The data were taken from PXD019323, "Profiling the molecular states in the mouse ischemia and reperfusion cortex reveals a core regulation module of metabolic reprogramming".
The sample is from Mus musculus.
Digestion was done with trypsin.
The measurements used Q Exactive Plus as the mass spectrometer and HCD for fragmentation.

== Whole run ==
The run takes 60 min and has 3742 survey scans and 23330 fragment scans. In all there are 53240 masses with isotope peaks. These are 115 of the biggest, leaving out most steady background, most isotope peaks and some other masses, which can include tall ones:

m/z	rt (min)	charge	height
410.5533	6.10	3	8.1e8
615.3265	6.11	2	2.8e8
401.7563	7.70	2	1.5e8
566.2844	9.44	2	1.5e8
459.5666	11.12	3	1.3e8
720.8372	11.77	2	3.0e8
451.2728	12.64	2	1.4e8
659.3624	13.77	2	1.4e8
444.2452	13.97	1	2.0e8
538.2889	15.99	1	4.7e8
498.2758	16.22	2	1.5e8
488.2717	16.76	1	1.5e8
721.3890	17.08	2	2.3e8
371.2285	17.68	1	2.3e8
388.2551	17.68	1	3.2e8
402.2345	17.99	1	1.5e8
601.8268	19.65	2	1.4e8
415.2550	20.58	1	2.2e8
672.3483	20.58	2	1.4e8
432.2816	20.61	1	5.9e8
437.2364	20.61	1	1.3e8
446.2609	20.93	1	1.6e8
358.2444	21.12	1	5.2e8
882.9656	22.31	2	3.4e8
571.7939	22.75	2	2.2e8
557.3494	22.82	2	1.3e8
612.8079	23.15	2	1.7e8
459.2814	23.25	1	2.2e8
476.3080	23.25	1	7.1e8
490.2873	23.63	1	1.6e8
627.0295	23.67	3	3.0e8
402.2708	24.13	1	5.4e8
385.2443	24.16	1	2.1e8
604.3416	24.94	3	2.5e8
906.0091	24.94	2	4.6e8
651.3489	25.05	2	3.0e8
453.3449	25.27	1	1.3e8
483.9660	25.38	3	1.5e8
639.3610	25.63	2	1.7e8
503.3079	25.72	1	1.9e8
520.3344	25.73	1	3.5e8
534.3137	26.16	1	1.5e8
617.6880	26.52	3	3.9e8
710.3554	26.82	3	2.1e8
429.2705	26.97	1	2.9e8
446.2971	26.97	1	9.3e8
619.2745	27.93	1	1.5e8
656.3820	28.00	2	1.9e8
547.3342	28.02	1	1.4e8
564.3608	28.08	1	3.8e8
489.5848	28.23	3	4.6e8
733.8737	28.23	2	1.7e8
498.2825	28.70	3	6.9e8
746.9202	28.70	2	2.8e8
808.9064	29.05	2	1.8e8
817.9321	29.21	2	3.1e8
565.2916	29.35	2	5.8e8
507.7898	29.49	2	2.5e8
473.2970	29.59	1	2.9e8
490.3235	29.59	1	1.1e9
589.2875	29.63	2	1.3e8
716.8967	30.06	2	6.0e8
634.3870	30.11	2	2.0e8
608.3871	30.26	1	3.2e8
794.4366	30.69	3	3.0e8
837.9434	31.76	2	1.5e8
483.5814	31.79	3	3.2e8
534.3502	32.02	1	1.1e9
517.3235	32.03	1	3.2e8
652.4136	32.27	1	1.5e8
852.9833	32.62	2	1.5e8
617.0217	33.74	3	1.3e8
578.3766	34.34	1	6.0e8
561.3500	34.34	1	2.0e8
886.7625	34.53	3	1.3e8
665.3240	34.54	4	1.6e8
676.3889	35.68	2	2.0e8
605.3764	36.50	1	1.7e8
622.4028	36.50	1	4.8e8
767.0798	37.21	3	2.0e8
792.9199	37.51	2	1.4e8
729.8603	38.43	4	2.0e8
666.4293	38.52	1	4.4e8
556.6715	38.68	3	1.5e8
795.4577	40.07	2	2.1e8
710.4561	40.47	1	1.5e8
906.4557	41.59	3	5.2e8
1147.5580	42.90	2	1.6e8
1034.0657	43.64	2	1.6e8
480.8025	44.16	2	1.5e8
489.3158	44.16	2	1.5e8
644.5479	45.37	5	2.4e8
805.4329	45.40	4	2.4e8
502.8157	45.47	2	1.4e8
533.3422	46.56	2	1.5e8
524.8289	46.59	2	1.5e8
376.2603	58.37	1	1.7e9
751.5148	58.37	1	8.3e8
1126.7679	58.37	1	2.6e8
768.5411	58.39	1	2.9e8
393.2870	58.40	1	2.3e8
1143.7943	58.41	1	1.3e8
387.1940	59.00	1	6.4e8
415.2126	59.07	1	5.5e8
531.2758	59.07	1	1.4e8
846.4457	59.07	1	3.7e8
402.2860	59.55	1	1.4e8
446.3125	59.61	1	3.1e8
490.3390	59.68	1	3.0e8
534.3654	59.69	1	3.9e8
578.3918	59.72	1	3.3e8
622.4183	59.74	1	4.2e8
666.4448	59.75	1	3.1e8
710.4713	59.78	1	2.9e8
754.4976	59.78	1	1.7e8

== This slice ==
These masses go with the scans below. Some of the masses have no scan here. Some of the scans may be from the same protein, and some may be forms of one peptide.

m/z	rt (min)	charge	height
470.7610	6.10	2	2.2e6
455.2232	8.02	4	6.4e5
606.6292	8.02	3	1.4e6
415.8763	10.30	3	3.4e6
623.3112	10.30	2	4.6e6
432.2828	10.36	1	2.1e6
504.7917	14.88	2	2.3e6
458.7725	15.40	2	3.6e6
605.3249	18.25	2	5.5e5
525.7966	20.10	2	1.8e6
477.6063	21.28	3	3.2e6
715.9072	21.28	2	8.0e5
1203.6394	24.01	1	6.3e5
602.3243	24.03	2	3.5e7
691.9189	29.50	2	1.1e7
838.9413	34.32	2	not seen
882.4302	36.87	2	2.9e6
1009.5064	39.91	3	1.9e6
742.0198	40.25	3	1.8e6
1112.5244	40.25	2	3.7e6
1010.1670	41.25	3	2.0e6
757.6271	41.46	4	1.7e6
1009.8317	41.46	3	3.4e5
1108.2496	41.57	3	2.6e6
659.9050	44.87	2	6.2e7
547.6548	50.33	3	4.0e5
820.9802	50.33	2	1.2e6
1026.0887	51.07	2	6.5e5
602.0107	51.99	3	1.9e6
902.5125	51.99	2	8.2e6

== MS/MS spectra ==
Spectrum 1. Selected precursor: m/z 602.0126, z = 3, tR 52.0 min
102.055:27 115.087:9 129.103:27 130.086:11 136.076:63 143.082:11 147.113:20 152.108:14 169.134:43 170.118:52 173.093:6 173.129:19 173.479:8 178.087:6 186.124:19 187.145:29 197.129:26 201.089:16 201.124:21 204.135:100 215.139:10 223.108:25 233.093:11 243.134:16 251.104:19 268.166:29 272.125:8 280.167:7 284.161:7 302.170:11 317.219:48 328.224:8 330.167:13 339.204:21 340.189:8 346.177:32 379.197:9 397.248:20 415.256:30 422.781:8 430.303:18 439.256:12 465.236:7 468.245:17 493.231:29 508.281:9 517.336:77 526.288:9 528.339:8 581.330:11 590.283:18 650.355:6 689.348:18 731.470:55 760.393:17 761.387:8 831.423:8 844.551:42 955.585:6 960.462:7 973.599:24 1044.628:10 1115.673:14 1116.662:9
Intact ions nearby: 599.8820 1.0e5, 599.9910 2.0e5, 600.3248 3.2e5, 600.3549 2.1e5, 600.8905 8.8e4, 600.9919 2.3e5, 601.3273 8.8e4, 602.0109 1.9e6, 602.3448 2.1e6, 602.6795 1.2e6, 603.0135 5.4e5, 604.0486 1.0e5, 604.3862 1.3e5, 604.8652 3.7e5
Matches:
- YSLEPVAAELK(+86.04)SLLGK | 90%
Source protein: Phosphoglycerate kinase 1 (Pgk1, P09411)
Assignments: [(204.135, "y2"), (517.336, "y5"), (136.076, "imm(Y)"), (731.470, "y6"), (317.219, "y3"), (169.134, "internal PV-CO"), (844.551, "y7"), (346.177, "b3-H2O"), (415.256, "internal LK(+86.04)S"), (268.166, "internal PVA"), (493.231, "b4"), (102.055, "imm(E)"), (129.103, "y1-H2O"), (197.129, "internal PV"), (223.108, "a2"), (973.599, "y8"), (201.124, "internal SL"), (339.204, "internal PVAA"), (147.113, "y1"), (397.248, "internal LK(+86.04)S-H2O"), (251.104, "b2"), (186.124, "y2-H2O"), (173.129, "internal SL-CO"), (689.348, "b6"), (590.283, "b5"), (430.303, "y4"), (468.245, "internal PVAAE"), (760.393, "b7"), (243.134, "internal LE"), (201.089, "internal AE"), (1115.673, "y10"), (330.167, "internal SLE"), (439.256, "internal LEPV"), (143.082, "internal AA"), (233.093, "b2-H2O"), (302.170, "internal K(+86.04)S"), (130.086, "y1-NH3"), (581.330, "internal PVAAEL"), (1044.628, "y9"), (215.139, "internal LE-CO"), (115.087, "internal AA-CO"), (340.189, "internal LEP"), (422.781, "y7++"), (272.125, "internal AAE"), (831.423, "b8"), (328.224, "internal LK(+86.04)"), (528.339, "internal LK(+86.04)SL"), (284.161, "internal K(+86.04)S-H2O"), (960.462, "b9"), (465.236, "a4"), (173.093, "internal AE-CO"), (955.585, "y8-H2O")]

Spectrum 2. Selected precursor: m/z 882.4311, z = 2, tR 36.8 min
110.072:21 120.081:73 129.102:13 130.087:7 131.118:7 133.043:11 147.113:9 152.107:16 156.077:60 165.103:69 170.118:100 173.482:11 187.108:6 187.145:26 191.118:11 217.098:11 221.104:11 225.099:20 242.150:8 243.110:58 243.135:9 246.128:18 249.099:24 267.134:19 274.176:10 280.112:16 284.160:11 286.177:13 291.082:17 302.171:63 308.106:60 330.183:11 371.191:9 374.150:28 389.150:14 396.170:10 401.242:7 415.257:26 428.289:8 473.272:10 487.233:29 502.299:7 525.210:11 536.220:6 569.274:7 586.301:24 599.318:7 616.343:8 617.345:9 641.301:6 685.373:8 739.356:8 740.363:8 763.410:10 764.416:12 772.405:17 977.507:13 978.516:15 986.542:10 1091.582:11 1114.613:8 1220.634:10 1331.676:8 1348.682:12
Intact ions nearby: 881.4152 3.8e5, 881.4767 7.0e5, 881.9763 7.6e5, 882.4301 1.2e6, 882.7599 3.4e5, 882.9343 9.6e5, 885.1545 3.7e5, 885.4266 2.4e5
Matches:
- FC(+57.02)LDNGAK(+86.04)SVVLMSH | 90%
Source protein: Phosphoglycerate kinase 1 (Pgk1, P09411)
Assignments: [(120.081, "imm(F)"), (156.077, "y1"), (308.106, "b2"), (243.110, "y2"), (487.233, "y4"), (374.150, "y3"), (586.301, "y5"), (110.072, "imm(H)"), (225.099, "y2-H2O"), (772.405, "y7"), (280.112, "a2"), (389.150, "internal C(+57.02)LD"), (286.177, "internal SVV"), (133.043, "imm(C(cam))"), (986.542, "y8"), (685.373, "y6"), (401.242, "internal K(+86.04)SV"), (536.220, "b4")]

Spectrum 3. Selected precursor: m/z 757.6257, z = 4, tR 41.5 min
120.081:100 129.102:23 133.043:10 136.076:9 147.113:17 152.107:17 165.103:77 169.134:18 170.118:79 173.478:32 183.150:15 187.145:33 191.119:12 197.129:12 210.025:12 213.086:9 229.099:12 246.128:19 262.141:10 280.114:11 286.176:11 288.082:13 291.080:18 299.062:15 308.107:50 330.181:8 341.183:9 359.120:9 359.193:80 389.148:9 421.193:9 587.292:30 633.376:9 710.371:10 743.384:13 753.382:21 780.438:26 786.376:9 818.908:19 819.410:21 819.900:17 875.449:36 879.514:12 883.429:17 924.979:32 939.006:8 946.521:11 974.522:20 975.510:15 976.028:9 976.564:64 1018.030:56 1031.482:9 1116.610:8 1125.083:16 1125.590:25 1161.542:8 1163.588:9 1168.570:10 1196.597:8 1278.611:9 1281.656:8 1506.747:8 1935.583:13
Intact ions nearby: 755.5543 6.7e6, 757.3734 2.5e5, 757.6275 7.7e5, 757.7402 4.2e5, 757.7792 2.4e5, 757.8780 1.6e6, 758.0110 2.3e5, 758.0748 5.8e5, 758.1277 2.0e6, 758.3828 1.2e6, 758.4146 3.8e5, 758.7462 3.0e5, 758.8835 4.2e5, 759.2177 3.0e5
Matches:
- FC(+57.02)LDN(+0.98)GAK(+86.04)SVVLMSHLGRPDGVPMPDK | 90%
Source protein: Phosphoglycerate kinase 1 (Pgk1, P09411)
Assignments: [(120.081, "imm(F)"), (359.193, "y3"), (1018.030, "y19++"), (308.107, "b2"), (875.449, "y16++"), (924.979, "y17++"), (587.292, "y5"), (1125.590, "y20++ isotope"), (129.102, "y1-H2O"), (753.382, "y14++"), (819.410, "y15++ isotope"), (974.522, "y18++"), (818.908, "y15++"), (169.134, "internal VP-CO"), (147.113, "y1"), (1125.083, "y20++"), (288.082, "internal DN(+0.98)G"), (743.384, "y7"), (197.129, "internal VP"), (229.099, "internal PM"), (286.176, "internal AK(+86.04)"), (280.114, "a2"), (133.043, "imm(C(cam))"), (262.141, "y2"), (1168.570, "y11"), (213.086, "internal PD"), (421.193, "b3"), (1278.611, "b11"), (359.120, "internal DN(+0.98)GA"), (341.183, "y3-H2O"), (389.148, "internal C(+57.02)LD"), (1281.656, "y12"), (1161.542, "b10-H2O")]

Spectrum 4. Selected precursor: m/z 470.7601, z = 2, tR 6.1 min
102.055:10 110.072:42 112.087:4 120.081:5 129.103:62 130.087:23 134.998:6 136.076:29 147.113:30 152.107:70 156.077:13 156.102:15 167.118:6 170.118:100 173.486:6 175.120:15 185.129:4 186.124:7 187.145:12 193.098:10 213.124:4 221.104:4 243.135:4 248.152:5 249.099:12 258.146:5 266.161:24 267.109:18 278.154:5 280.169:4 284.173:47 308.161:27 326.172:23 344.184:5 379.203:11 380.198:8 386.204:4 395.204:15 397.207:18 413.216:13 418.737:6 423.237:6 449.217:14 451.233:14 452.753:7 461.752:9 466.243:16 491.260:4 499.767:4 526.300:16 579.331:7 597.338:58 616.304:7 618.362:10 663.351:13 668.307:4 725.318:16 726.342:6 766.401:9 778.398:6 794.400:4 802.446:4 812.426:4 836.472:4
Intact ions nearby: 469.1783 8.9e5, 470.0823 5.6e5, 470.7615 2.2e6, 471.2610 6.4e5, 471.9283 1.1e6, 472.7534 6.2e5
Matches:
- EK(+86.04)ALEHK | 90%
Source protein: Eukaryotic translation initiation factor 3 subunit A (Eif3a, P23116)
Assignments: [(129.103, "y1-H2O"), (597.338, "y5"), (284.173, "y2"), (110.072, "imm(H)"), (147.113, "y1"), (266.161, "y2-H2O"), (326.172, "b2-H2O"), (130.087, "y1-NH3"), (397.207, "b3-H2O"), (526.300, "y4"), (395.204, "y3-H2O"), (451.233, "internal ALEH"), (413.216, "y3"), (102.055, "a1"), (461.752, "precursor-H2O++"), (579.331, "y5-H2O"), (344.184, "b2"), (794.400, "b6")]

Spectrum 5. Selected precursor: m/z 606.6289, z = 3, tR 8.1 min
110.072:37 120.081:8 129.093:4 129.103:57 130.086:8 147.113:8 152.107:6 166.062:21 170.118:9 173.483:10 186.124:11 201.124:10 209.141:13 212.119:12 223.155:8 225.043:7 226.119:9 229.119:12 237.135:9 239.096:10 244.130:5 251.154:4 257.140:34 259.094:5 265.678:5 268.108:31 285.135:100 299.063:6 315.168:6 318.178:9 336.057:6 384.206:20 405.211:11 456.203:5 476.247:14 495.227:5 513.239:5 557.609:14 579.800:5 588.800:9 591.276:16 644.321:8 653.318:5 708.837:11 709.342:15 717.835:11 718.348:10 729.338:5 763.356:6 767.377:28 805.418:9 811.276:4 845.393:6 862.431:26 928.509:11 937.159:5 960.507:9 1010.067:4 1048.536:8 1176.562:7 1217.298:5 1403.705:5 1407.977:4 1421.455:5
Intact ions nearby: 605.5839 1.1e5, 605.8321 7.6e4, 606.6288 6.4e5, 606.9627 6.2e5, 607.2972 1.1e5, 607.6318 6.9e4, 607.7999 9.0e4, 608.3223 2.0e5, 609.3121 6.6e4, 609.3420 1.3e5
Matches:
- FHVEEEGKGK(+86.04)DASGNK | 90%
Source protein: Phosphoglycerate kinase 1 (Pgk1, P09411)
Assignments: [(285.135, "b2"), (129.103, "y1-H2O"), (110.072, "imm(H)"), (257.140, "a2"), (767.377, "y14++"), (862.431, "y8"), (384.206, "b3"), (591.276, "y6"), (709.342, "y13-H2O++ isotope"), (557.609, "y15+++"), (476.247, "y5"), (209.141, "internal HV-CO"), (229.119, "internal VE"), (186.124, "internal GK"), (405.211, "y4"), (708.837, "y13-H2O++"), (717.835, "y13++"), (201.124, "internal VE-CO"), (318.178, "y3"), (237.135, "internal HV"), (588.800, "y11++"), (805.418, "y7"), (147.113, "y1"), (120.081, "imm(F)"), (644.321, "y12-H2O++"), (130.086, "y1-NH3"), (845.393, "y8-NH3"), (315.168, "internal EGK"), (259.094, "internal EE"), (579.800, "y11-H2O++"), (653.318, "y12++"), (244.130, "y2-NH3"), (495.227, "b4-H2O"), (513.239, "b4")]

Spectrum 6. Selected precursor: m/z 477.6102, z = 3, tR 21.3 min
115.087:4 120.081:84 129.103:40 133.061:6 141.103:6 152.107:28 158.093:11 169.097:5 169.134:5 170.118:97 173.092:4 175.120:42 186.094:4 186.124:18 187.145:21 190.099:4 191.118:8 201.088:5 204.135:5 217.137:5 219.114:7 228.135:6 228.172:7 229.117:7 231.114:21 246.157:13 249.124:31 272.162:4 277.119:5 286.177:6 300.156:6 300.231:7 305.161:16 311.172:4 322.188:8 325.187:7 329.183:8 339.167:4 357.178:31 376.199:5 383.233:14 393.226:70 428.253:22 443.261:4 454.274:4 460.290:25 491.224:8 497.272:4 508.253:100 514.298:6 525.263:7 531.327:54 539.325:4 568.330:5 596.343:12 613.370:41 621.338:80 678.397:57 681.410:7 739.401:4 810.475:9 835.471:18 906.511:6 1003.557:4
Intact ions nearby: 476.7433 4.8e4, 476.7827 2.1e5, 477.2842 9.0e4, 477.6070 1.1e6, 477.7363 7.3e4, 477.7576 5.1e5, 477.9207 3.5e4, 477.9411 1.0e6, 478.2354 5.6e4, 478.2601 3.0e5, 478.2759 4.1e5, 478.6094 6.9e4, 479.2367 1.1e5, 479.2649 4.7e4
Matches:
- VKAEPAK(+86.04)IDAFR | 90%
Source protein: Phosphoglycerate kinase 1 (Pgk1, P09411)
Assignments: [(508.253, "y4"), (120.081, "imm(F)"), (621.338, "y5"), (393.226, "y3"), (175.120, "y1"), (428.253, "b4"), (835.471, "y6"), (305.161, "y2-NH3"), (383.233, "internal PAK(+86.04)"), (596.343, "b6"), (158.093, "y1-NH3"), (810.475, "b7"), (322.188, "y2"), (329.183, "internal KAE"), (191.118, "internal AF-CO"), (491.224, "y4-NH3"), (228.172, "b2"), (229.117, "internal ID"), (219.114, "internal AF"), (300.156, "internal IDA"), (286.177, "internal AK(+86.04)"), (906.511, "y7"), (141.103, "b3-H2O++"), (201.088, "internal AE"), (376.199, "y3-NH3"), (169.097, "internal PA"), (173.092, "internal AE-CO"), (1003.557, "y8"), (311.172, "y5++")]

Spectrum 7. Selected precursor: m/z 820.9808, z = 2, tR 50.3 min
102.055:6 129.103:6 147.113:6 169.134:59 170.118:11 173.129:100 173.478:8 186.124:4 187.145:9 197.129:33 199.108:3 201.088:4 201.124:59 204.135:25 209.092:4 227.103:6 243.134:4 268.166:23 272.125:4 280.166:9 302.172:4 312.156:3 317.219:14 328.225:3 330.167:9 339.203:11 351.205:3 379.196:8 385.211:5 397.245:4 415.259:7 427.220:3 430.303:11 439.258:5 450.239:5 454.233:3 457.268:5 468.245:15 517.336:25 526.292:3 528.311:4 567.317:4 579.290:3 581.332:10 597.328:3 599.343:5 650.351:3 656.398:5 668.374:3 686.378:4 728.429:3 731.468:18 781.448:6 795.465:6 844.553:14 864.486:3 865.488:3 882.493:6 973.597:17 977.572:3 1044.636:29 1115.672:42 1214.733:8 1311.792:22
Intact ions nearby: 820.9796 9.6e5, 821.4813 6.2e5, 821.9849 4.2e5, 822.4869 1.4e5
Relative to scan 1, the neutral mass is about 163.07 Da lighter. Recurring here: scan 1's y3, y4, y5, y6, y7, y8, y9 and y10. Shifted by that mass: that scan's b4 to 330.167 (b3 here), b5 to 427.220 (b4 here), b6 to 526.292 (b5 here), b7 to 597.328 (b6 here).
Matches:
- SLEPVAAELK(+86.04)SLLGK | 90%
Source protein: Phosphoglycerate kinase 1 (Pgk1, P09411)
Assignments: [(173.129, "a2"), (169.134, "internal PV-CO"), (201.124, "b2"), (1115.672, "y10"), (197.129, "internal PV"), (1044.636, "y9"), (204.135, "y2"), (517.336, "y5"), (268.166, "internal PVA"), (1311.792, "y12"), (731.468, "y6"), (973.597, "y8"), (468.245, "internal PVAAE"), (317.219, "y3"), (844.553, "y7"), (339.203, "internal PVAA"), (430.303, "y4"), (581.332, "internal PVAAEL"), (330.167, "b3"), (1214.733, "y11"), (415.259, "internal LK(+86.04)S"), (129.103, "y1-H2O"), (147.113, "y1"), (227.103, "internal EP"), (102.055, "imm(E)"), (385.211, "internal AAEL"), (457.268, "internal ELK(+86.04)"), (656.398, "y12++"), (439.258, "internal LEPV"), (397.245, "internal LK(+86.04)S-H2O"), (209.092, "internal EP-H2O"), (186.124, "y2-H2O"), (272.125, "internal AAE"), (243.134, "internal LE"), (302.172, "a3"), (201.088, "internal AE"), (328.225, "internal LK(+86.04)"), (526.292, "b5"), (650.351, "b7-H2O"), (312.156, "b3-H2O"), (597.328, "b6"), (427.220, "b4"), (199.108, "internal EP-CO")]

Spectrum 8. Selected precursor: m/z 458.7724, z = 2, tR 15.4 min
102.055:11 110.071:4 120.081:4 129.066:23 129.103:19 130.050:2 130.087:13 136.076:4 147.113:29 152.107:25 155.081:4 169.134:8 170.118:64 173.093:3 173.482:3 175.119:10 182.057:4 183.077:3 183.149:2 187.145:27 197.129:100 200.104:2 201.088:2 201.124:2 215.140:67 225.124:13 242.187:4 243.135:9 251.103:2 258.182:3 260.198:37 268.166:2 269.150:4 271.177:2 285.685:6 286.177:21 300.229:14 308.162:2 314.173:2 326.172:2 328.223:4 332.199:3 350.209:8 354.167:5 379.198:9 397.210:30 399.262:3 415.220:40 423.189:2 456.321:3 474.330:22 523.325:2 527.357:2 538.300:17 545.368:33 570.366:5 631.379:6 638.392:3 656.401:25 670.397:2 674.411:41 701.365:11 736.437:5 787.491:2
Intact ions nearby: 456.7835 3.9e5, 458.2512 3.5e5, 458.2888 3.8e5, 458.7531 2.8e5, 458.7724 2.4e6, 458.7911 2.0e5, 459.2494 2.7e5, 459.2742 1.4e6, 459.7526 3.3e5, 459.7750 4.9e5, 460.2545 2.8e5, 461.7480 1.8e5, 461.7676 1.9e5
Matches:
- EIEAK(+86.04)IK | 75%
- EIEAK(+86.04)LK | 15%
Source protein: Heat shock 70 kDa protein 4 (Hspa4, Q61316) (or a close relative)
Assignments (first sequence): [(215.140, "a2"), (674.411, "y5"), (415.220, "internal EAK(+86.04)"), (260.198, "y2"), (545.368, "y4"), (397.210, "internal EAK(+86.04)-H2O"), (147.113, "y1"), (656.401, "y5-H2O"), (474.330, "y3"), (129.103, "y1-H2O"), (130.087, "y1-NH3"), (225.124, "b2-H2O"), (102.055, "a1"), (243.135, "b2"), (354.167, "b3-H2O"), (242.187, "y2-H2O"), (399.262, "internal AK(+86.04)I"), (456.321, "y3-H2O"), (314.173, "internal IEA"), (527.357, "y4-H2O"), (787.491, "y6")]

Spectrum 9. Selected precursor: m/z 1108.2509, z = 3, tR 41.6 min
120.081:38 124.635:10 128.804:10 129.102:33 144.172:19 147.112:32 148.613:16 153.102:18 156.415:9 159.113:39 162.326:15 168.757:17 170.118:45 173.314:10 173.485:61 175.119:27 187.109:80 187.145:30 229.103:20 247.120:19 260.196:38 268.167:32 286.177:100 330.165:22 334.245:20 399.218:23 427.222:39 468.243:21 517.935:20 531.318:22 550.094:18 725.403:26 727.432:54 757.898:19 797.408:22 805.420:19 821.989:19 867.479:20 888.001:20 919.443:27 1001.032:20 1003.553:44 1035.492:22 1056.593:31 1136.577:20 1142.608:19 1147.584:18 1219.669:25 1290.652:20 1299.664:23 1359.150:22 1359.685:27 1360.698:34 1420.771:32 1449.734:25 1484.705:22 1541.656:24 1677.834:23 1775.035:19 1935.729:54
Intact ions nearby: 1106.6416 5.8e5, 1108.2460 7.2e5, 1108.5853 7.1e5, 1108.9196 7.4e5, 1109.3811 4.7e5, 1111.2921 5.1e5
Matches:
- SVVLMSHLGRPDGVPMPDK(+86.04)YSLEPVAAELK selected as M+1 | 40%
- other | 60%
Source protein: Phosphoglycerate kinase 1 (Pgk1, P09411), if the peptide is right
Assignments: [(286.177, "b3"), (187.109, "b2"), (727.432, "y7"), (159.113, "a2"), (427.222, "internal PDK(+86.04)"), (260.196, "y2"), (129.102, "y1-H2O"), (268.167, "b3-H2O"), (147.112, "y1"), (1056.593, "y10"), (1219.669, "y11"), (531.318, "y5"), (330.165, "internal SLE"), (468.243, "internal PVAAE"), (867.479, "b8")]

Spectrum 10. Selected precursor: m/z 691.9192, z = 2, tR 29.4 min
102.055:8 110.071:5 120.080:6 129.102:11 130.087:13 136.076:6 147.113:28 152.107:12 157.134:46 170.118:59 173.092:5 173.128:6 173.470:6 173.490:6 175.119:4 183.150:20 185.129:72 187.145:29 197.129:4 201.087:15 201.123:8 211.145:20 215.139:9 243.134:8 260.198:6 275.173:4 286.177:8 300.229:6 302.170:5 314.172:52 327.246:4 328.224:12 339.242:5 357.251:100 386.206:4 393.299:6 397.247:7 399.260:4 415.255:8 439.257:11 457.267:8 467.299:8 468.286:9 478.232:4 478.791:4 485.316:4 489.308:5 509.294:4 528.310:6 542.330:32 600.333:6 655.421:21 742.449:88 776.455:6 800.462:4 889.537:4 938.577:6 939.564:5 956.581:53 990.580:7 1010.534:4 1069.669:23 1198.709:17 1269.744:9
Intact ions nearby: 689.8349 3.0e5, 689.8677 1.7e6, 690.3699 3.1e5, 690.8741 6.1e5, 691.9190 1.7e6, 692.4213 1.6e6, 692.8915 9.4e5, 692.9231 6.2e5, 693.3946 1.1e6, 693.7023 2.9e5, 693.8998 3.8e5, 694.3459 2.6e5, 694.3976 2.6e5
Matches:
- LAELK(+86.04)SLGQPIK | 90%
Source protein: Heat shock 70 kDa protein 4 (Hspa4, Q61316)
Assignments: [(357.251, "y3"), (742.449, "y7"), (185.129, "b2"), (956.581, "y8"), (314.172, "b3"), (157.134, "a2"), (542.330, "y5"), (147.113, "y1"), (1069.669, "y9"), (655.421, "y6"), (183.150, "internal PI-CO"), (211.145, "internal PI"), (1198.709, "y10"), (201.087, "internal AE"), (130.087, "y1-NH3"), (328.224, "internal LK(+86.04)"), (439.257, "internal ELK(+86.04)-H2O"), (129.102, "y1-H2O"), (468.286, "y4-NH3"), (215.139, "internal EL-CO"), (1269.744, "y11"), (102.055, "imm(E)"), (201.123, "internal SL"), (415.255, "internal LK(+86.04)S"), (243.134, "internal EL"), (457.267, "internal ELK(+86.04)"), (467.299, "y4-H2O"), (286.177, "a3"), (397.247, "internal LK(+86.04)S-H2O"), (938.577, "y8-H2O"), (300.229, "internal LK(+86.04)-CO"), (173.128, "internal SL-CO"), (260.198, "y2"), (173.092, "internal AE-CO"), (339.242, "y3-H2O"), (302.170, "internal K(+86.04)S"), (386.206, "internal SLGQ"), (478.791, "y8++")]

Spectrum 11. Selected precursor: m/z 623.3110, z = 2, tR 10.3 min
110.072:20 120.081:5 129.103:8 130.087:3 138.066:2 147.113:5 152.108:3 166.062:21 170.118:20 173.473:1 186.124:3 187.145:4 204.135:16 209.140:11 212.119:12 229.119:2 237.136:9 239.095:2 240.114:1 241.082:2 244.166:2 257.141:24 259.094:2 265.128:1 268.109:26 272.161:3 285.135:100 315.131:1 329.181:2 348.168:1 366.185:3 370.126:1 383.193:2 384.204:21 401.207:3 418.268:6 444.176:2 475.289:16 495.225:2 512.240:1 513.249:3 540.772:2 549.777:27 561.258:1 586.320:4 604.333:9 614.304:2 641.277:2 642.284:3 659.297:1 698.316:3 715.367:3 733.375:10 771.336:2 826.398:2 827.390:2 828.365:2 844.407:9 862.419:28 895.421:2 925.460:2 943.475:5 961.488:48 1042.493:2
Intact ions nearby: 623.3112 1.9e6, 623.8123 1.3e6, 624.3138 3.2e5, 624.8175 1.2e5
Against scan 5, this peptide measures about 572.26 Da lighter. The peaks in common include scan 5's b2, b3, b4 and y1.
Matches:
- FHVEEEGK(+86.04)GK | 90%
Source protein: Phosphoglycerate kinase 1 (Pgk1, P09411) (or a close relative)
Assignments: [(285.135, "b2"), (961.488, "y8"), (862.419, "y7"), (549.777, "y9++"), (257.141, "a2"), (384.204, "b3"), (110.072, "imm(H)"), (475.289, "y4"), (204.135, "y2"), (209.140, "internal HV-CO"), (733.375, "y6"), (237.136, "internal HV"), (604.333, "y5"), (844.407, "y7-H2O"), (129.103, "y1-H2O"), (418.268, "y3"), (943.475, "y8-H2O"), (120.081, "imm(F)"), (147.113, "y1"), (586.320, "y5-H2O"), (715.367, "y6-H2O"), (130.087, "y1-NH3"), (186.124, "y2-H2O"), (513.249, "b4"), (272.161, "internal GK(+86.04)"), (401.207, "internal EGK(+86.04)"), (383.193, "internal EGK(+86.04)-H2O"), (540.772, "y9-H2O++"), (229.119, "internal VE"), (771.336, "b6"), (241.082, "internal EE-H2O"), (614.304, "precursor-H2O++"), (495.225, "internal HVEE"), (1042.493, "b8"), (259.094, "internal EE"), (244.166, "internal GK(+86.04)-CO"), (329.181, "internal GK(+86.04)G")]

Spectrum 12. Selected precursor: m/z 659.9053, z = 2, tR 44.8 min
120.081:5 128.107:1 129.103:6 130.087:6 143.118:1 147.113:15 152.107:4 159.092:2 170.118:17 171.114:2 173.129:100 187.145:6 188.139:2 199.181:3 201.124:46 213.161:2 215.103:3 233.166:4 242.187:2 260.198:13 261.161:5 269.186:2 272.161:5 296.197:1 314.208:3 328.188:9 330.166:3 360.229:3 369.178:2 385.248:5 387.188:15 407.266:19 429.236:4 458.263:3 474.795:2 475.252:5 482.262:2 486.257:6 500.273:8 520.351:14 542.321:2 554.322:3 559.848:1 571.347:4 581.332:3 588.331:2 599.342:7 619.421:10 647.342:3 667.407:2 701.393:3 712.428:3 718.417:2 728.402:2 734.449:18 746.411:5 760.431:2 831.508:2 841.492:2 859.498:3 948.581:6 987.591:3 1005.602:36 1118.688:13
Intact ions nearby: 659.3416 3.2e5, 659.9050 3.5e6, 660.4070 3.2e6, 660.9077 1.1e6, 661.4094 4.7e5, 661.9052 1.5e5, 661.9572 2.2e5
Matches:
- SLLGK(+86.04)DVLFLK | 90%
Source protein: Phosphoglycerate kinase 1 (Pgk1, P09411)
Assignments: [(173.129, "a2"), (201.124, "b2"), (1005.602, "y8"), (407.266, "y3"), (734.449, "y6"), (147.113, "y1"), (387.188, "internal GK(+86.04)D"), (520.351, "y4"), (1118.688, "y9"), (260.198, "y2"), (619.421, "y5"), (328.188, "internal DVL"), (500.273, "internal LGK(+86.04)D"), (948.581, "y7"), (130.087, "y1-NH3"), (486.257, "internal GK(+86.04)DV"), (129.103, "y1-H2O"), (272.161, "internal GK(+86.04)"), (261.161, "internal LF"), (120.081, "imm(F)"), (385.248, "internal LGK(+86.04)"), (429.236, "internal K(+86.04)DV"), (233.166, "internal LF-CO"), (987.591, "y8-H2O"), (215.103, "internal DV"), (330.166, "internal K(+86.04)D"), (360.229, "internal VLF"), (314.208, "b3"), (474.795, "y7++"), (171.114, "internal LG"), (542.321, "internal K(+86.04)DVL"), (213.161, "internal VL"), (242.187, "y2-H2O"), (296.197, "b3-H2O"), (559.848, "y9++"), (143.118, "internal LG-CO")]

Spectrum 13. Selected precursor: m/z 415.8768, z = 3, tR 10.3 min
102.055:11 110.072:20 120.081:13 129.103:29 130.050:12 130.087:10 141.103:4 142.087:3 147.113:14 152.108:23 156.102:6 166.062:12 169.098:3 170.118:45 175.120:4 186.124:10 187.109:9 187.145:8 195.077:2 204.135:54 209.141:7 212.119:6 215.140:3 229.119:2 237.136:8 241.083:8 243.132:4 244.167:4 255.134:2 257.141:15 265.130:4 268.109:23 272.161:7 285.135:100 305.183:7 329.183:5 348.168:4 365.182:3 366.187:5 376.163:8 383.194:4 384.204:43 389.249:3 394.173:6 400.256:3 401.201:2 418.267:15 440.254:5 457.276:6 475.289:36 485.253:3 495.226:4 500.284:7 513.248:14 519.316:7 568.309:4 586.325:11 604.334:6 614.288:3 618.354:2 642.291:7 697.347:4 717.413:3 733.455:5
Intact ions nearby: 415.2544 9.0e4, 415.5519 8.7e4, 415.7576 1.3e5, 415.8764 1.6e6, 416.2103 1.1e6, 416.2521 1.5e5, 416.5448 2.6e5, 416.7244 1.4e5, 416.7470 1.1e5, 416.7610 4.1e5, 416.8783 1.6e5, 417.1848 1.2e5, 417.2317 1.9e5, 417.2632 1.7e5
The same neutral mass as scan 11, at another charge and at about the same time. Shared peaks include scan 11's b2, b3, b4, y1, y2, y3, y4 and y5.
Matches:
- FHVEEEGK(+86.04)GK | 90%
Source protein: Phosphoglycerate kinase 1 (Pgk1, P09411) (or a close relative)
Assignments: [(285.135, "b2"), (204.135, "y2"), (384.204, "b3"), (475.289, "y4"), (129.103, "y1-H2O"), (110.072, "imm(H)"), (257.141, "a2"), (418.267, "y3"), (147.113, "y1"), (513.248, "b4"), (120.081, "imm(F)"), (586.325, "y5-H2O"), (102.055, "imm(E)"), (130.087, "y1-NH3"), (186.124, "y2-H2O"), (187.109, "y2-NH3"), (237.136, "internal HV"), (272.161, "internal GK(+86.04)"), (642.291, "b5"), (209.141, "internal HV-CO"), (604.334, "y5"), (457.276, "y4-H2O"), (329.183, "internal GK(+86.04)G"), (383.194, "internal EGK(+86.04)-H2O"), (244.167, "internal GK(+86.04)-CO"), (485.253, "a4"), (400.256, "y3-H2O"), (229.119, "internal VE"), (401.201, "internal EGK(+86.04)")]

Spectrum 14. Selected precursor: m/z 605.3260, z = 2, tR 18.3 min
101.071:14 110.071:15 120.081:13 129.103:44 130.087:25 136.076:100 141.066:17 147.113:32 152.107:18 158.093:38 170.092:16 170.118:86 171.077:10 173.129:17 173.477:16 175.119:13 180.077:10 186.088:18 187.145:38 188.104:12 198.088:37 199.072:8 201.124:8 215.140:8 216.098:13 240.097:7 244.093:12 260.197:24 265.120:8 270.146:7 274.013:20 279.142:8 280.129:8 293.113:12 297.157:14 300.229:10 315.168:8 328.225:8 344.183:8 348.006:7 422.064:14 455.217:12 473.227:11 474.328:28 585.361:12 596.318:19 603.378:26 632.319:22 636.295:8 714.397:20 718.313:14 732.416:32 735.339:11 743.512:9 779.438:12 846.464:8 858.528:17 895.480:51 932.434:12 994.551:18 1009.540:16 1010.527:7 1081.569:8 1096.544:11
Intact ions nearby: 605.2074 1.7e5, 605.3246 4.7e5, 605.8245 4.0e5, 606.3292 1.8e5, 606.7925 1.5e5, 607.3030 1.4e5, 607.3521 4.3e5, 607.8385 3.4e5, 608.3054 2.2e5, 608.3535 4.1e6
Matches:
- QSVYEEK(+86.04)LK | 90%
Source protein: Eukaryotic translation initiation factor 3 subunit A (Eif3a, P23116)
Assignments: [(136.076, "imm(Y)"), (895.480, "y6"), (129.103, "y1-H2O"), (198.088, "b2-H2O"), (732.416, "y5"), (147.113, "y1"), (474.328, "y3"), (603.378, "y4"), (130.087, "y1-NH3"), (260.197, "y2"), (714.397, "y5-H2O"), (596.318, "precursor-H2O++"), (994.551, "y7"), (101.071, "a1"), (718.313, "b6-H2O"), (297.157, "b3-H2O"), (216.098, "b2"), (293.113, "internal YE"), (585.361, "y4-H2O"), (932.434, "b7-H2O"), (188.104, "a2"), (455.217, "internal EEK(+86.04)-H2O"), (473.227, "internal EEK(+86.04)"), (300.229, "internal K(+86.04)L-CO"), (199.072, "b2-NH3"), (1081.569, "y8"), (265.120, "internal YE-CO"), (328.225, "internal K(+86.04)L"), (344.183, "internal EK(+86.04)"), (315.168, "b3")]

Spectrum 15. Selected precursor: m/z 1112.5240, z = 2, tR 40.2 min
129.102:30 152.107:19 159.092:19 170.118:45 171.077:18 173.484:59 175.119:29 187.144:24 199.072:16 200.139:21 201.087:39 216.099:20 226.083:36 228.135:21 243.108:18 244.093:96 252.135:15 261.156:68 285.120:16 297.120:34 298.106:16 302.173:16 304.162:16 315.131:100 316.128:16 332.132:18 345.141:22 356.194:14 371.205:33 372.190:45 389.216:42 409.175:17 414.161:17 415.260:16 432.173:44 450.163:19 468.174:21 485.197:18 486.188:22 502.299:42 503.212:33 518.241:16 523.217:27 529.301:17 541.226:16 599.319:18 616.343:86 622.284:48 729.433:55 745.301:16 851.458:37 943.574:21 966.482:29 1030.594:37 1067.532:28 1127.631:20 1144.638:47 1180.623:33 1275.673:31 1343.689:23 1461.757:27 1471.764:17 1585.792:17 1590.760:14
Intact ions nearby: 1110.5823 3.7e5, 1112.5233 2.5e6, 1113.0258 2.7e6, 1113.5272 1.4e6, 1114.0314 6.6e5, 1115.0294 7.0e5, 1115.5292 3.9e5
Matches:
- STNEAMEWMNSK(+86.04)LNLQNK | 90%
Source protein: Heat shock 70 kDa protein 4 (Hspa4, Q61316)
Assignments: [(315.131, "internal NEA"), (616.343, "y5"), (261.156, "y2"), (729.433, "y6"), (1144.638, "y9"), (372.190, "y3-NH3"), (432.173, "b4"), (502.299, "y4"), (389.216, "y3"), (1030.594, "y8"), (297.120, "internal NEA-H2O"), (503.212, "b5"), (371.205, "y3-H2O"), (1275.673, "y10"), (129.102, "y1-H2O"), (1461.757, "y11"), (345.141, "internal TNE"), (486.188, "b5-NH3"), (159.092, "imm(W)"), (485.197, "b5-H2O"), (599.319, "y5-NH3"), (171.077, "b2-H2O"), (529.301, "internal NSK(+86.04)L"), (414.161, "b4-H2O"), (285.120, "b3-H2O"), (356.194, "internal NLQ")]

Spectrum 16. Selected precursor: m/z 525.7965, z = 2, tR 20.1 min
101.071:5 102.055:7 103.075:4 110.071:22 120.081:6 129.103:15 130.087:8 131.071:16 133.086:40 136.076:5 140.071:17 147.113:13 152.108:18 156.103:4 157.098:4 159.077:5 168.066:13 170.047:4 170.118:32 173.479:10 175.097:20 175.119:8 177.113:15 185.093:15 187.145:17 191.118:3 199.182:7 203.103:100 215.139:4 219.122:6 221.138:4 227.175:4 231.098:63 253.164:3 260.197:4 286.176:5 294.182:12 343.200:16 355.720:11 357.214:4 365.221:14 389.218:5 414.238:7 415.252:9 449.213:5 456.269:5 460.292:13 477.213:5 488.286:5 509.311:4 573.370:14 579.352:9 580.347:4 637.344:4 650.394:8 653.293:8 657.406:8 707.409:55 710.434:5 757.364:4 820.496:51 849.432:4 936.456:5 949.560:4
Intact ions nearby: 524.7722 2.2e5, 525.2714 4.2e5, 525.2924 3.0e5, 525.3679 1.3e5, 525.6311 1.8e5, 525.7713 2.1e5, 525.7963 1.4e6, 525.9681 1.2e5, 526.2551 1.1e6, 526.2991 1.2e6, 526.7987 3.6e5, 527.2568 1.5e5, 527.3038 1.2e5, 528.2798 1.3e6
Matches:
- TELGAK(+86.04)AFK | 90%
Source protein: Eukaryotic translation initiation factor 3 subunit A (Eif3a, P23116)
Assignments: [(203.103, "a2"), (231.098, "b2"), (707.409, "y6"), (820.496, "y7"), (343.200, "internal GAK(+86.04)"), (129.103, "y1-H2O"), (365.221, "y3"), (147.113, "y1"), (294.182, "y2"), (579.352, "y4"), (650.394, "y5"), (130.087, "y1-NH3"), (414.238, "internal GAK(+86.04)A"), (102.055, "imm(E)"), (120.081, "imm(F)"), (286.176, "internal AK(+86.04)"), (357.214, "internal AK(+86.04)A")]

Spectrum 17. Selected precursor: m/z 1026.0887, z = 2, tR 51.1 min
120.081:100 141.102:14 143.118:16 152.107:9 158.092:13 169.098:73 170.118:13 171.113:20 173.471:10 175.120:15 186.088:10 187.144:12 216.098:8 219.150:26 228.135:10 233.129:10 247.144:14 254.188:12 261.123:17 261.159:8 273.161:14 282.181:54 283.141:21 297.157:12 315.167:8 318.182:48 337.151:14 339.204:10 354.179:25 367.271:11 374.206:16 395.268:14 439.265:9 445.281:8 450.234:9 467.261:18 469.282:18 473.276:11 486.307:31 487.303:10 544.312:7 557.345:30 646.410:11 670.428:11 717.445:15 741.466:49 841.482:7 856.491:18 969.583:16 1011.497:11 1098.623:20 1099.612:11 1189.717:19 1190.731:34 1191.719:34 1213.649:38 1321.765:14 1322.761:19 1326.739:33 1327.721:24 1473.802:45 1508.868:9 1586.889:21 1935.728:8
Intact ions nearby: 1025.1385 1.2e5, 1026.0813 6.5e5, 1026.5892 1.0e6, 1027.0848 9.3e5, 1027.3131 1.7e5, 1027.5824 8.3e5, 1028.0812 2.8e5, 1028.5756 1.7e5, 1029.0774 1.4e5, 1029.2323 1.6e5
Matches:
- GIFVQSVMPYLVATKLAK(+86.04) | 25%
- other | 75%
Source protein: Very-long-chain 3-oxoacyl-CoA reductase (Hsd17b12, O70503), if the peptide is right
Assignments: [(120.081, "imm(F)"), (318.182, "b3"), (171.113, "b2"), (1189.717, "y10"), (143.118, "a2"), (717.445, "y6"), (646.410, "y5")]

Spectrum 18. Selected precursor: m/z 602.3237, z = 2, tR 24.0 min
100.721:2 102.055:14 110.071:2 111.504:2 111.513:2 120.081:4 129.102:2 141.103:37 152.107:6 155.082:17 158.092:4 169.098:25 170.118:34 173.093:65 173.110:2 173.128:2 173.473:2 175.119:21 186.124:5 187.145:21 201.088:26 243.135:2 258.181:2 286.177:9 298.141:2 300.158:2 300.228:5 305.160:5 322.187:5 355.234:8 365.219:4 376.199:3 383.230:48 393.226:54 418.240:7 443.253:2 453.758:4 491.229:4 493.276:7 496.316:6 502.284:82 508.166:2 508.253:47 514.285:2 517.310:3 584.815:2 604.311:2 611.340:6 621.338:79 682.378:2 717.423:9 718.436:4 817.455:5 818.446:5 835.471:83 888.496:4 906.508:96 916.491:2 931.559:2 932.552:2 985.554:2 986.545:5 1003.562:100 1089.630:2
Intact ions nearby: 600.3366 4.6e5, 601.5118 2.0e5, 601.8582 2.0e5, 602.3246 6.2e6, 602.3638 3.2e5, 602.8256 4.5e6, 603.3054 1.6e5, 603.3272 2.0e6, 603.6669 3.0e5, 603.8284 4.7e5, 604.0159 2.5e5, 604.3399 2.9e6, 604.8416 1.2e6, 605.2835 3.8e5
Against scan 6, this peptide measures about 227.18 Da lighter. The peaks in common include that scan's y1, y2, y3, y4, y5, y6, y7 and y8.
Matches:
- AEPAK(+86.04)IDAFR | 90%
Source protein: Phosphoglycerate kinase 1 (Pgk1, P09411)
Assignments: [(1003.562, "y8"), (906.508, "y7"), (835.471, "y6"), (502.284, "y8++"), (621.338, "y5"), (173.093, "a2"), (393.226, "y3"), (383.230, "internal PAK(+86.04)"), (508.253, "y4"), (141.103, "internal PA-CO"), (201.088, "b2"), (169.098, "internal PA"), (175.119, "y1"), (102.055, "imm(E)"), (286.177, "internal AK(+86.04)"), (418.240, "y6++"), (493.276, "y8-H2O++"), (496.316, "internal PAK(+86.04)I"), (611.340, "internal PAK(+86.04)ID"), (322.187, "y2"), (305.160, "y2-NH3"), (817.455, "y6-H2O"), (818.446, "y6-NH3"), (120.081, "imm(F)"), (888.496, "y7-H2O"), (158.092, "y1-NH3"), (453.758, "y7++"), (491.229, "y4-NH3"), (376.199, "y3-NH3"), (604.311, "y5-NH3"), (443.253, "internal K(+86.04)ID"), (258.181, "internal AK(+86.04)-CO"), (298.141, "b3"), (300.158, "internal IDA"), (985.554, "y8-H2O"), (682.378, "internal PAK(+86.04)IDA"), (514.285, "internal AK(+86.04)ID")]

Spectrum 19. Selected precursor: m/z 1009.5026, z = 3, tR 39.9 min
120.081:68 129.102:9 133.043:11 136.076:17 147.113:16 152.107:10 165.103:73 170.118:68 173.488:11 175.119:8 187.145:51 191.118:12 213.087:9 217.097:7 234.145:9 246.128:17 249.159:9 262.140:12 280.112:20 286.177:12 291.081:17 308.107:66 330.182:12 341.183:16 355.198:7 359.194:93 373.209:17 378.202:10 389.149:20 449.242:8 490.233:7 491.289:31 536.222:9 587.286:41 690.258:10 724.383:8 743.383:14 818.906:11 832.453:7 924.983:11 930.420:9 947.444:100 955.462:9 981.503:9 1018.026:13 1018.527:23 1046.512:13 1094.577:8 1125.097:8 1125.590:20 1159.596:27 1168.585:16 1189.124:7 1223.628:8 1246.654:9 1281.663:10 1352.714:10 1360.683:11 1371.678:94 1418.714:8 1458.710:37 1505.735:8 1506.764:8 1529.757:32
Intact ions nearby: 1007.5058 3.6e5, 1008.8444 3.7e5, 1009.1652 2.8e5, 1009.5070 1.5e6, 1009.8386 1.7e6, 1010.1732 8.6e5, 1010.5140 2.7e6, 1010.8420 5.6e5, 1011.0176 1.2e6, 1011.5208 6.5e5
Compared with scan 3, the neutral mass is about 0.99 Da lighter. Recurring here: that scan's y1, y2, y3, y5, y7, y11, y12 and y20++.
Matches:
- FC(+57.02)LDNGAK(+70.04)SVVLM(+15.99)SHLGRPDGVPMPDK | 85%
- other | 15%
Source protein: Phosphoglycerate kinase 1 (Pgk1, P09411)
Assignments: [(359.194, "y3"), (120.081, "imm(F)"), (308.107, "b2"), (587.286, "y5"), (280.112, "a2"), (389.149, "internal C(+57.02)LD"), (1125.590, "y20++ isotope"), (147.113, "y1"), (1168.585, "y11"), (341.183, "y3-H2O"), (743.383, "y7"), (286.177, "internal SVV"), (262.140, "y2"), (133.043, "imm(C(cam))"), (690.258, "b6-NH3"), (1281.663, "y12"), (129.102, "y1-H2O"), (536.222, "b4"), (955.462, "y9"), (1418.714, "y13"), (1125.097, "y20++"), (1189.124, "y22++"), (490.233, "y4")]

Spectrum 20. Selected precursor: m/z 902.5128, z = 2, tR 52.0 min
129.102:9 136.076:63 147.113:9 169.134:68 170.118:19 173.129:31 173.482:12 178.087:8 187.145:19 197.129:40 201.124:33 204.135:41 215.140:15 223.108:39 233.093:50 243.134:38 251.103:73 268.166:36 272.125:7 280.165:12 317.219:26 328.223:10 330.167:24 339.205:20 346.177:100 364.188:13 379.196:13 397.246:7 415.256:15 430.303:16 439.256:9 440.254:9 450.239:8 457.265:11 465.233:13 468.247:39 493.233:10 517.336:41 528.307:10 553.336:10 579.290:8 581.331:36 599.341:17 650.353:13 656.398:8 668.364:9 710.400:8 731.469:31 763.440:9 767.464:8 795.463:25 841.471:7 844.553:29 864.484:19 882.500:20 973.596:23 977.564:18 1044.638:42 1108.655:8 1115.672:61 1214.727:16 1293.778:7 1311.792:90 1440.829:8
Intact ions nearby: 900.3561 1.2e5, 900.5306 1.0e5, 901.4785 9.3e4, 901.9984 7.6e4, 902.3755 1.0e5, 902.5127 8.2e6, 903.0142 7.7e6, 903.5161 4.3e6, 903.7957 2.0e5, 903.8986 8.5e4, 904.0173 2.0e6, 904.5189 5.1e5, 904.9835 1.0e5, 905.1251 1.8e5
Same neutral mass as scan 1, at another charge and at about the same time. Recurring here: that scan's y3, y4, y5, y6, y7, y8, y9 and y10.
Matches:
- YSLEPVAAELK(+86.04)SLLGK | 90%
Source protein: Phosphoglycerate kinase 1 (Pgk1, P09411)
Assignments: [(346.177, "b3-H2O"), (1311.792, "y12"), (251.103, "b2"), (169.134, "internal PV-CO"), (136.076, "imm(Y)"), (1115.672, "y10"), (233.093, "b2-H2O"), (1044.638, "y9"), (517.336, "y5"), (204.135, "y2"), (197.129, "internal PV"), (223.108, "a2"), (468.247, "internal PVAAE"), (243.134, "internal LE"), (268.166, "internal PVA"), (581.331, "internal PVAAEL"), (201.124, "internal SL"), (173.129, "internal SL-CO"), (731.469, "y6"), (844.553, "y7"), (317.219, "y3"), (330.167, "internal SLE"), (973.596, "y8"), (339.205, "internal PVAA"), (1214.727, "y11"), (430.303, "y4"), (215.140, "internal LE-CO"), (415.256, "internal LK(+86.04)S"), (465.233, "a4"), (364.188, "b3"), (457.265, "internal ELK(+86.04)"), (328.223, "internal LK(+86.04)"), (493.233, "b4"), (528.307, "internal AELK(+86.04)"), (439.256, "internal LEPV"), (147.113, "y1"), (129.102, "y1-H2O"), (656.398, "y12++"), (1440.829, "y13"), (1293.778, "y12-H2O"), (272.125, "internal AAE"), (397.246, "internal LK(+86.04)S-H2O")]

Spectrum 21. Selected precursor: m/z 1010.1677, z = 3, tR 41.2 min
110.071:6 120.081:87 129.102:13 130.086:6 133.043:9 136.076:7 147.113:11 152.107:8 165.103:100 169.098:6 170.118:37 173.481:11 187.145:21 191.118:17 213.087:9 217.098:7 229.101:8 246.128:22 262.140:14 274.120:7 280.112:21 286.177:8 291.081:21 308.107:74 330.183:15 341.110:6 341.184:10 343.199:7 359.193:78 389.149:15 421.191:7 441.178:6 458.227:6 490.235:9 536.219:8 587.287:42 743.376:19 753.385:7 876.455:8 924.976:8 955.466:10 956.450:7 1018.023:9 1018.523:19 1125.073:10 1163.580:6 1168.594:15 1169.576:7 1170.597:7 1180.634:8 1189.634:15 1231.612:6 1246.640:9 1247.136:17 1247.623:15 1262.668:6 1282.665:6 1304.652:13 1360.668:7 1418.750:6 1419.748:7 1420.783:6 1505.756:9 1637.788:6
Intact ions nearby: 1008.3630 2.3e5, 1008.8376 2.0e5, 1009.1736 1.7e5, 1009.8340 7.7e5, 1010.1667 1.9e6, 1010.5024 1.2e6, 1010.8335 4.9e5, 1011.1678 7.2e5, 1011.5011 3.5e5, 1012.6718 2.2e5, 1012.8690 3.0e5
Matches:
- FC(+57.02)LDN(+0.98)GAK(+86.04)SVVLMSHLGRPDGVPMPDK selected as M+1 | 90%
Source protein: Phosphoglycerate kinase 1 (Pgk1, P09411)
Assignments: [(120.081, "imm(F)"), (359.193, "y3"), (308.107, "b2"), (587.287, "y5"), (246.128, "internal C(+57.02)L-CO"), (280.112, "a2"), (1018.523, "y19++ isotope"), (743.376, "y7"), (1247.136, "y23++ isotope"), (389.149, "internal C(+57.02)LD"), (1168.594, "y11"), (262.140, "y2"), (129.102, "y1-H2O"), (147.113, "y1"), (955.466, "y9"), (341.184, "y3-H2O"), (490.235, "y4"), (1246.640, "y23++"), (1018.023, "y19++"), (133.043, "imm(C(cam))"), (1505.756, "y14"), (213.087, "internal PD"), (229.101, "internal PM"), (286.177, "internal AK(+86.04)"), (536.219, "b4"), (924.976, "y17++"), (753.385, "y14++"), (343.199, "internal GAK(+86.04)"), (274.120, "internal C(+57.02)L"), (421.191, "b3"), (130.086, "y1-NH3"), (110.071, "imm(H)"), (441.178, "internal PMPD"), (458.227, "internal N(+0.98)GAK(+86.04)")]

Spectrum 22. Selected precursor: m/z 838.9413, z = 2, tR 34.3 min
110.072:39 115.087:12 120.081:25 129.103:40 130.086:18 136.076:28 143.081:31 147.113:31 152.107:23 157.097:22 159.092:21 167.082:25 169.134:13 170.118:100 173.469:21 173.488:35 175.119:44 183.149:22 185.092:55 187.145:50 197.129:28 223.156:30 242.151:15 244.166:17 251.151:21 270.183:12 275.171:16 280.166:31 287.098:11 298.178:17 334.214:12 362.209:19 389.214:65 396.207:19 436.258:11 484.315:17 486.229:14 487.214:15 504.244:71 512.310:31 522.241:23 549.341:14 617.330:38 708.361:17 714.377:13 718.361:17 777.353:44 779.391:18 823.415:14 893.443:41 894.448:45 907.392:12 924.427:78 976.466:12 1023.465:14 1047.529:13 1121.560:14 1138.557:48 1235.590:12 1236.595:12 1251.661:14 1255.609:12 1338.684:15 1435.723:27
Matches:
- AAVPSIK(+86.04)FC(+57.02)LDNGAK | 90%
Source protein: Phosphoglycerate kinase 1 (Pgk1, P09411)
Assignments: [(924.427, "y8"), (504.244, "y5"), (389.214, "y4"), (1138.557, "y9"), (777.353, "y7"), (129.103, "y1-H2O"), (617.330, "y6"), (147.113, "y1"), (280.166, "internal PSI-H2O"), (512.310, "internal PSIK(+86.04)"), (143.081, "b2"), (1435.723, "y12"), (120.081, "imm(F)"), (522.241, "internal K(+86.04)FC(+57.02)"), (130.086, "y1-NH3"), (718.361, "y12++"), (298.178, "internal PSI"), (275.171, "y3"), (242.151, "b3"), (1338.684, "y11"), (487.214, "y5-NH3"), (486.229, "y5-H2O"), (1251.661, "y10"), (907.392, "y8-NH3"), (115.087, "a2"), (287.098, "internal DNG")]

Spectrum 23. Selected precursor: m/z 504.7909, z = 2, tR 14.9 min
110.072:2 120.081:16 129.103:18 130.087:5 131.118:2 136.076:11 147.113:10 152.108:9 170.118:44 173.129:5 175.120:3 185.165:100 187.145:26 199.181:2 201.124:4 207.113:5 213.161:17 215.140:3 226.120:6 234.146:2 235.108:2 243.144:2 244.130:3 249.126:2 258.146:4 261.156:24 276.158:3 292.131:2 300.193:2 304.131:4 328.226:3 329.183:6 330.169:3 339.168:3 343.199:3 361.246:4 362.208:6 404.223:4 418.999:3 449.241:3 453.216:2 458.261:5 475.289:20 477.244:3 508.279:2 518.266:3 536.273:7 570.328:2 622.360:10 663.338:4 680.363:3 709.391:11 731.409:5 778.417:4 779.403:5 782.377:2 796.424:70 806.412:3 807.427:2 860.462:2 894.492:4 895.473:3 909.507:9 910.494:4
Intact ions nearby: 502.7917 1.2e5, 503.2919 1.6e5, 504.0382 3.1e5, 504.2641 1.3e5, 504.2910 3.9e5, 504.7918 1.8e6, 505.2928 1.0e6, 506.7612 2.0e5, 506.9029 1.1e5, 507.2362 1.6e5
Matches:
- VISSFK(+86.04)NK | 90%
Source protein: Heat shock 70 kDa protein 4 (Hspa4, Q61316)
Assignments: [(185.165, "a2"), (796.424, "y6"), (261.156, "y2"), (475.289, "y3"), (129.103, "y1-H2O"), (213.161, "b2"), (120.081, "imm(F)"), (709.391, "y5"), (622.360, "y4"), (147.113, "y1"), (909.507, "y7"), (536.273, "internal SSFK(+86.04)"), (329.183, "internal K(+86.04)N"), (362.208, "internal FK(+86.04)"), (130.087, "y1-NH3"), (207.113, "internal SF-CO"), (173.129, "internal IS-CO"), (458.261, "y3-NH3"), (779.403, "y6-NH3"), (778.417, "y6-H2O"), (201.124, "internal IS"), (244.130, "y2-NH3"), (449.241, "internal SFK(+86.04)"), (243.144, "y2-H2O"), (235.108, "internal SF"), (300.193, "b3")]

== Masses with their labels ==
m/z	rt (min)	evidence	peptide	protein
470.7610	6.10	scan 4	EK(+86.04)ALEHK	Eif3a
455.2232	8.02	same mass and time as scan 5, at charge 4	FHVEEEGKGK(+86.04)DASGNK	Pgk1
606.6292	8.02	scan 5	FHVEEEGKGK(+86.04)DASGNK	Pgk1
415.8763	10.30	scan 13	FHVEEEGK(+86.04)GK	Pgk1 (or a close relative)
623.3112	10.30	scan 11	FHVEEEGK(+86.04)GK	Pgk1 (or a close relative)
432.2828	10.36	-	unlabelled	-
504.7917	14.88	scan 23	VISSFK(+86.04)NK	Hspa4
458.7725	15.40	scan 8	EIEAK(+86.04)IK (I or L uncertain)	Hspa4 (or a close relative)
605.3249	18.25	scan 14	QSVYEEK(+86.04)LK	Eif3a
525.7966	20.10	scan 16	TELGAK(+86.04)AFK	Eif3a
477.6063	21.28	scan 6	VKAEPAK(+86.04)IDAFR	Pgk1
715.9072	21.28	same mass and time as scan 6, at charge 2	VKAEPAK(+86.04)IDAFR	Pgk1
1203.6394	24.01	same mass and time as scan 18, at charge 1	AEPAK(+86.04)IDAFR	Pgk1
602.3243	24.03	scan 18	AEPAK(+86.04)IDAFR	Pgk1
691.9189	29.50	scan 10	LAELK(+86.04)SLGQPIK	Hspa4
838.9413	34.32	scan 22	AAVPSIK(+86.04)FC(+57.02)LDNGAK	Pgk1
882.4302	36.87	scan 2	FC(+57.02)LDNGAK(+86.04)SVVLMSH	Pgk1
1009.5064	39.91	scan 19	FC(+57.02)LDNGAK(+70.04)SVVLM(+15.99)SHLGRPDGVPMPDK	Pgk1
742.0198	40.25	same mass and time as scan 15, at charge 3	STNEAMEWMNSK(+86.04)LNLQNK	Hspa4
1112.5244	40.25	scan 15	STNEAMEWMNSK(+86.04)LNLQNK	Hspa4
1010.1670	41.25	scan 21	FC(+57.02)LDN(+0.98)GAK(+86.04)SVVLMSHLGRPDGVPMPDK selected as M+1	Pgk1
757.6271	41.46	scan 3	FC(+57.02)LDN(+0.98)GAK(+86.04)SVVLMSHLGRPDGVPMPDK	Pgk1
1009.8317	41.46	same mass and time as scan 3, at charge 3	FC(+57.02)LDN(+0.98)GAK(+86.04)SVVLMSHLGRPDGVPMPDK	Pgk1
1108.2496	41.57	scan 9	SVVLMSHLGRPDGVPMPDK(+86.04)YSLEPVAAELK selected as M+1 (only a guess)	Pgk1, if the peptide is right
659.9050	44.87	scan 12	SLLGK(+86.04)DVLFLK	Pgk1
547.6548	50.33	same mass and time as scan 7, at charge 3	SLEPVAAELK(+86.04)SLLGK	Pgk1
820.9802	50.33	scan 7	SLEPVAAELK(+86.04)SLLGK	Pgk1
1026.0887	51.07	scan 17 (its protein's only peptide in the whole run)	GIFVQSVMPYLVATKLAK(+86.04) (only a guess)	Hsd17b12, if the peptide is right (rests on one peptide)
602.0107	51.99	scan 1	YSLEPVAAELK(+86.04)SLLGK	Pgk1
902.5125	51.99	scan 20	YSLEPVAAELK(+86.04)SLLGK	Pgk1

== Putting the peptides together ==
- Scans 1, 2, 3, 5, 6, 7, 11, 12, 13, 18, 19, 20, 21 and 22: 10 peptides of Phosphoglycerate kinase 1 (Pgk1, P09411). These scans cover residues 42-97 and 124-151 of its 417 residues. 1 of the peptides could also come from a close relative. Scan 9 may belong here too.
- Scans 4, 14 and 16: 3 peptides of Eukaryotic translation initiation factor 3 subunit A (Eif3a, P23116). These scans cover residues 646-654, 741-747 and 769-777 of its 1344 residues.
- Scans 8, 10, 15 and 23: 4 peptides of Heat shock 70 kDa protein 4 (Hspa4, Q61316). These scans cover residues 676-687, 713-720, 738-755 and 768-774 of its 841 residues. 1 of the peptides could also come from a close relative.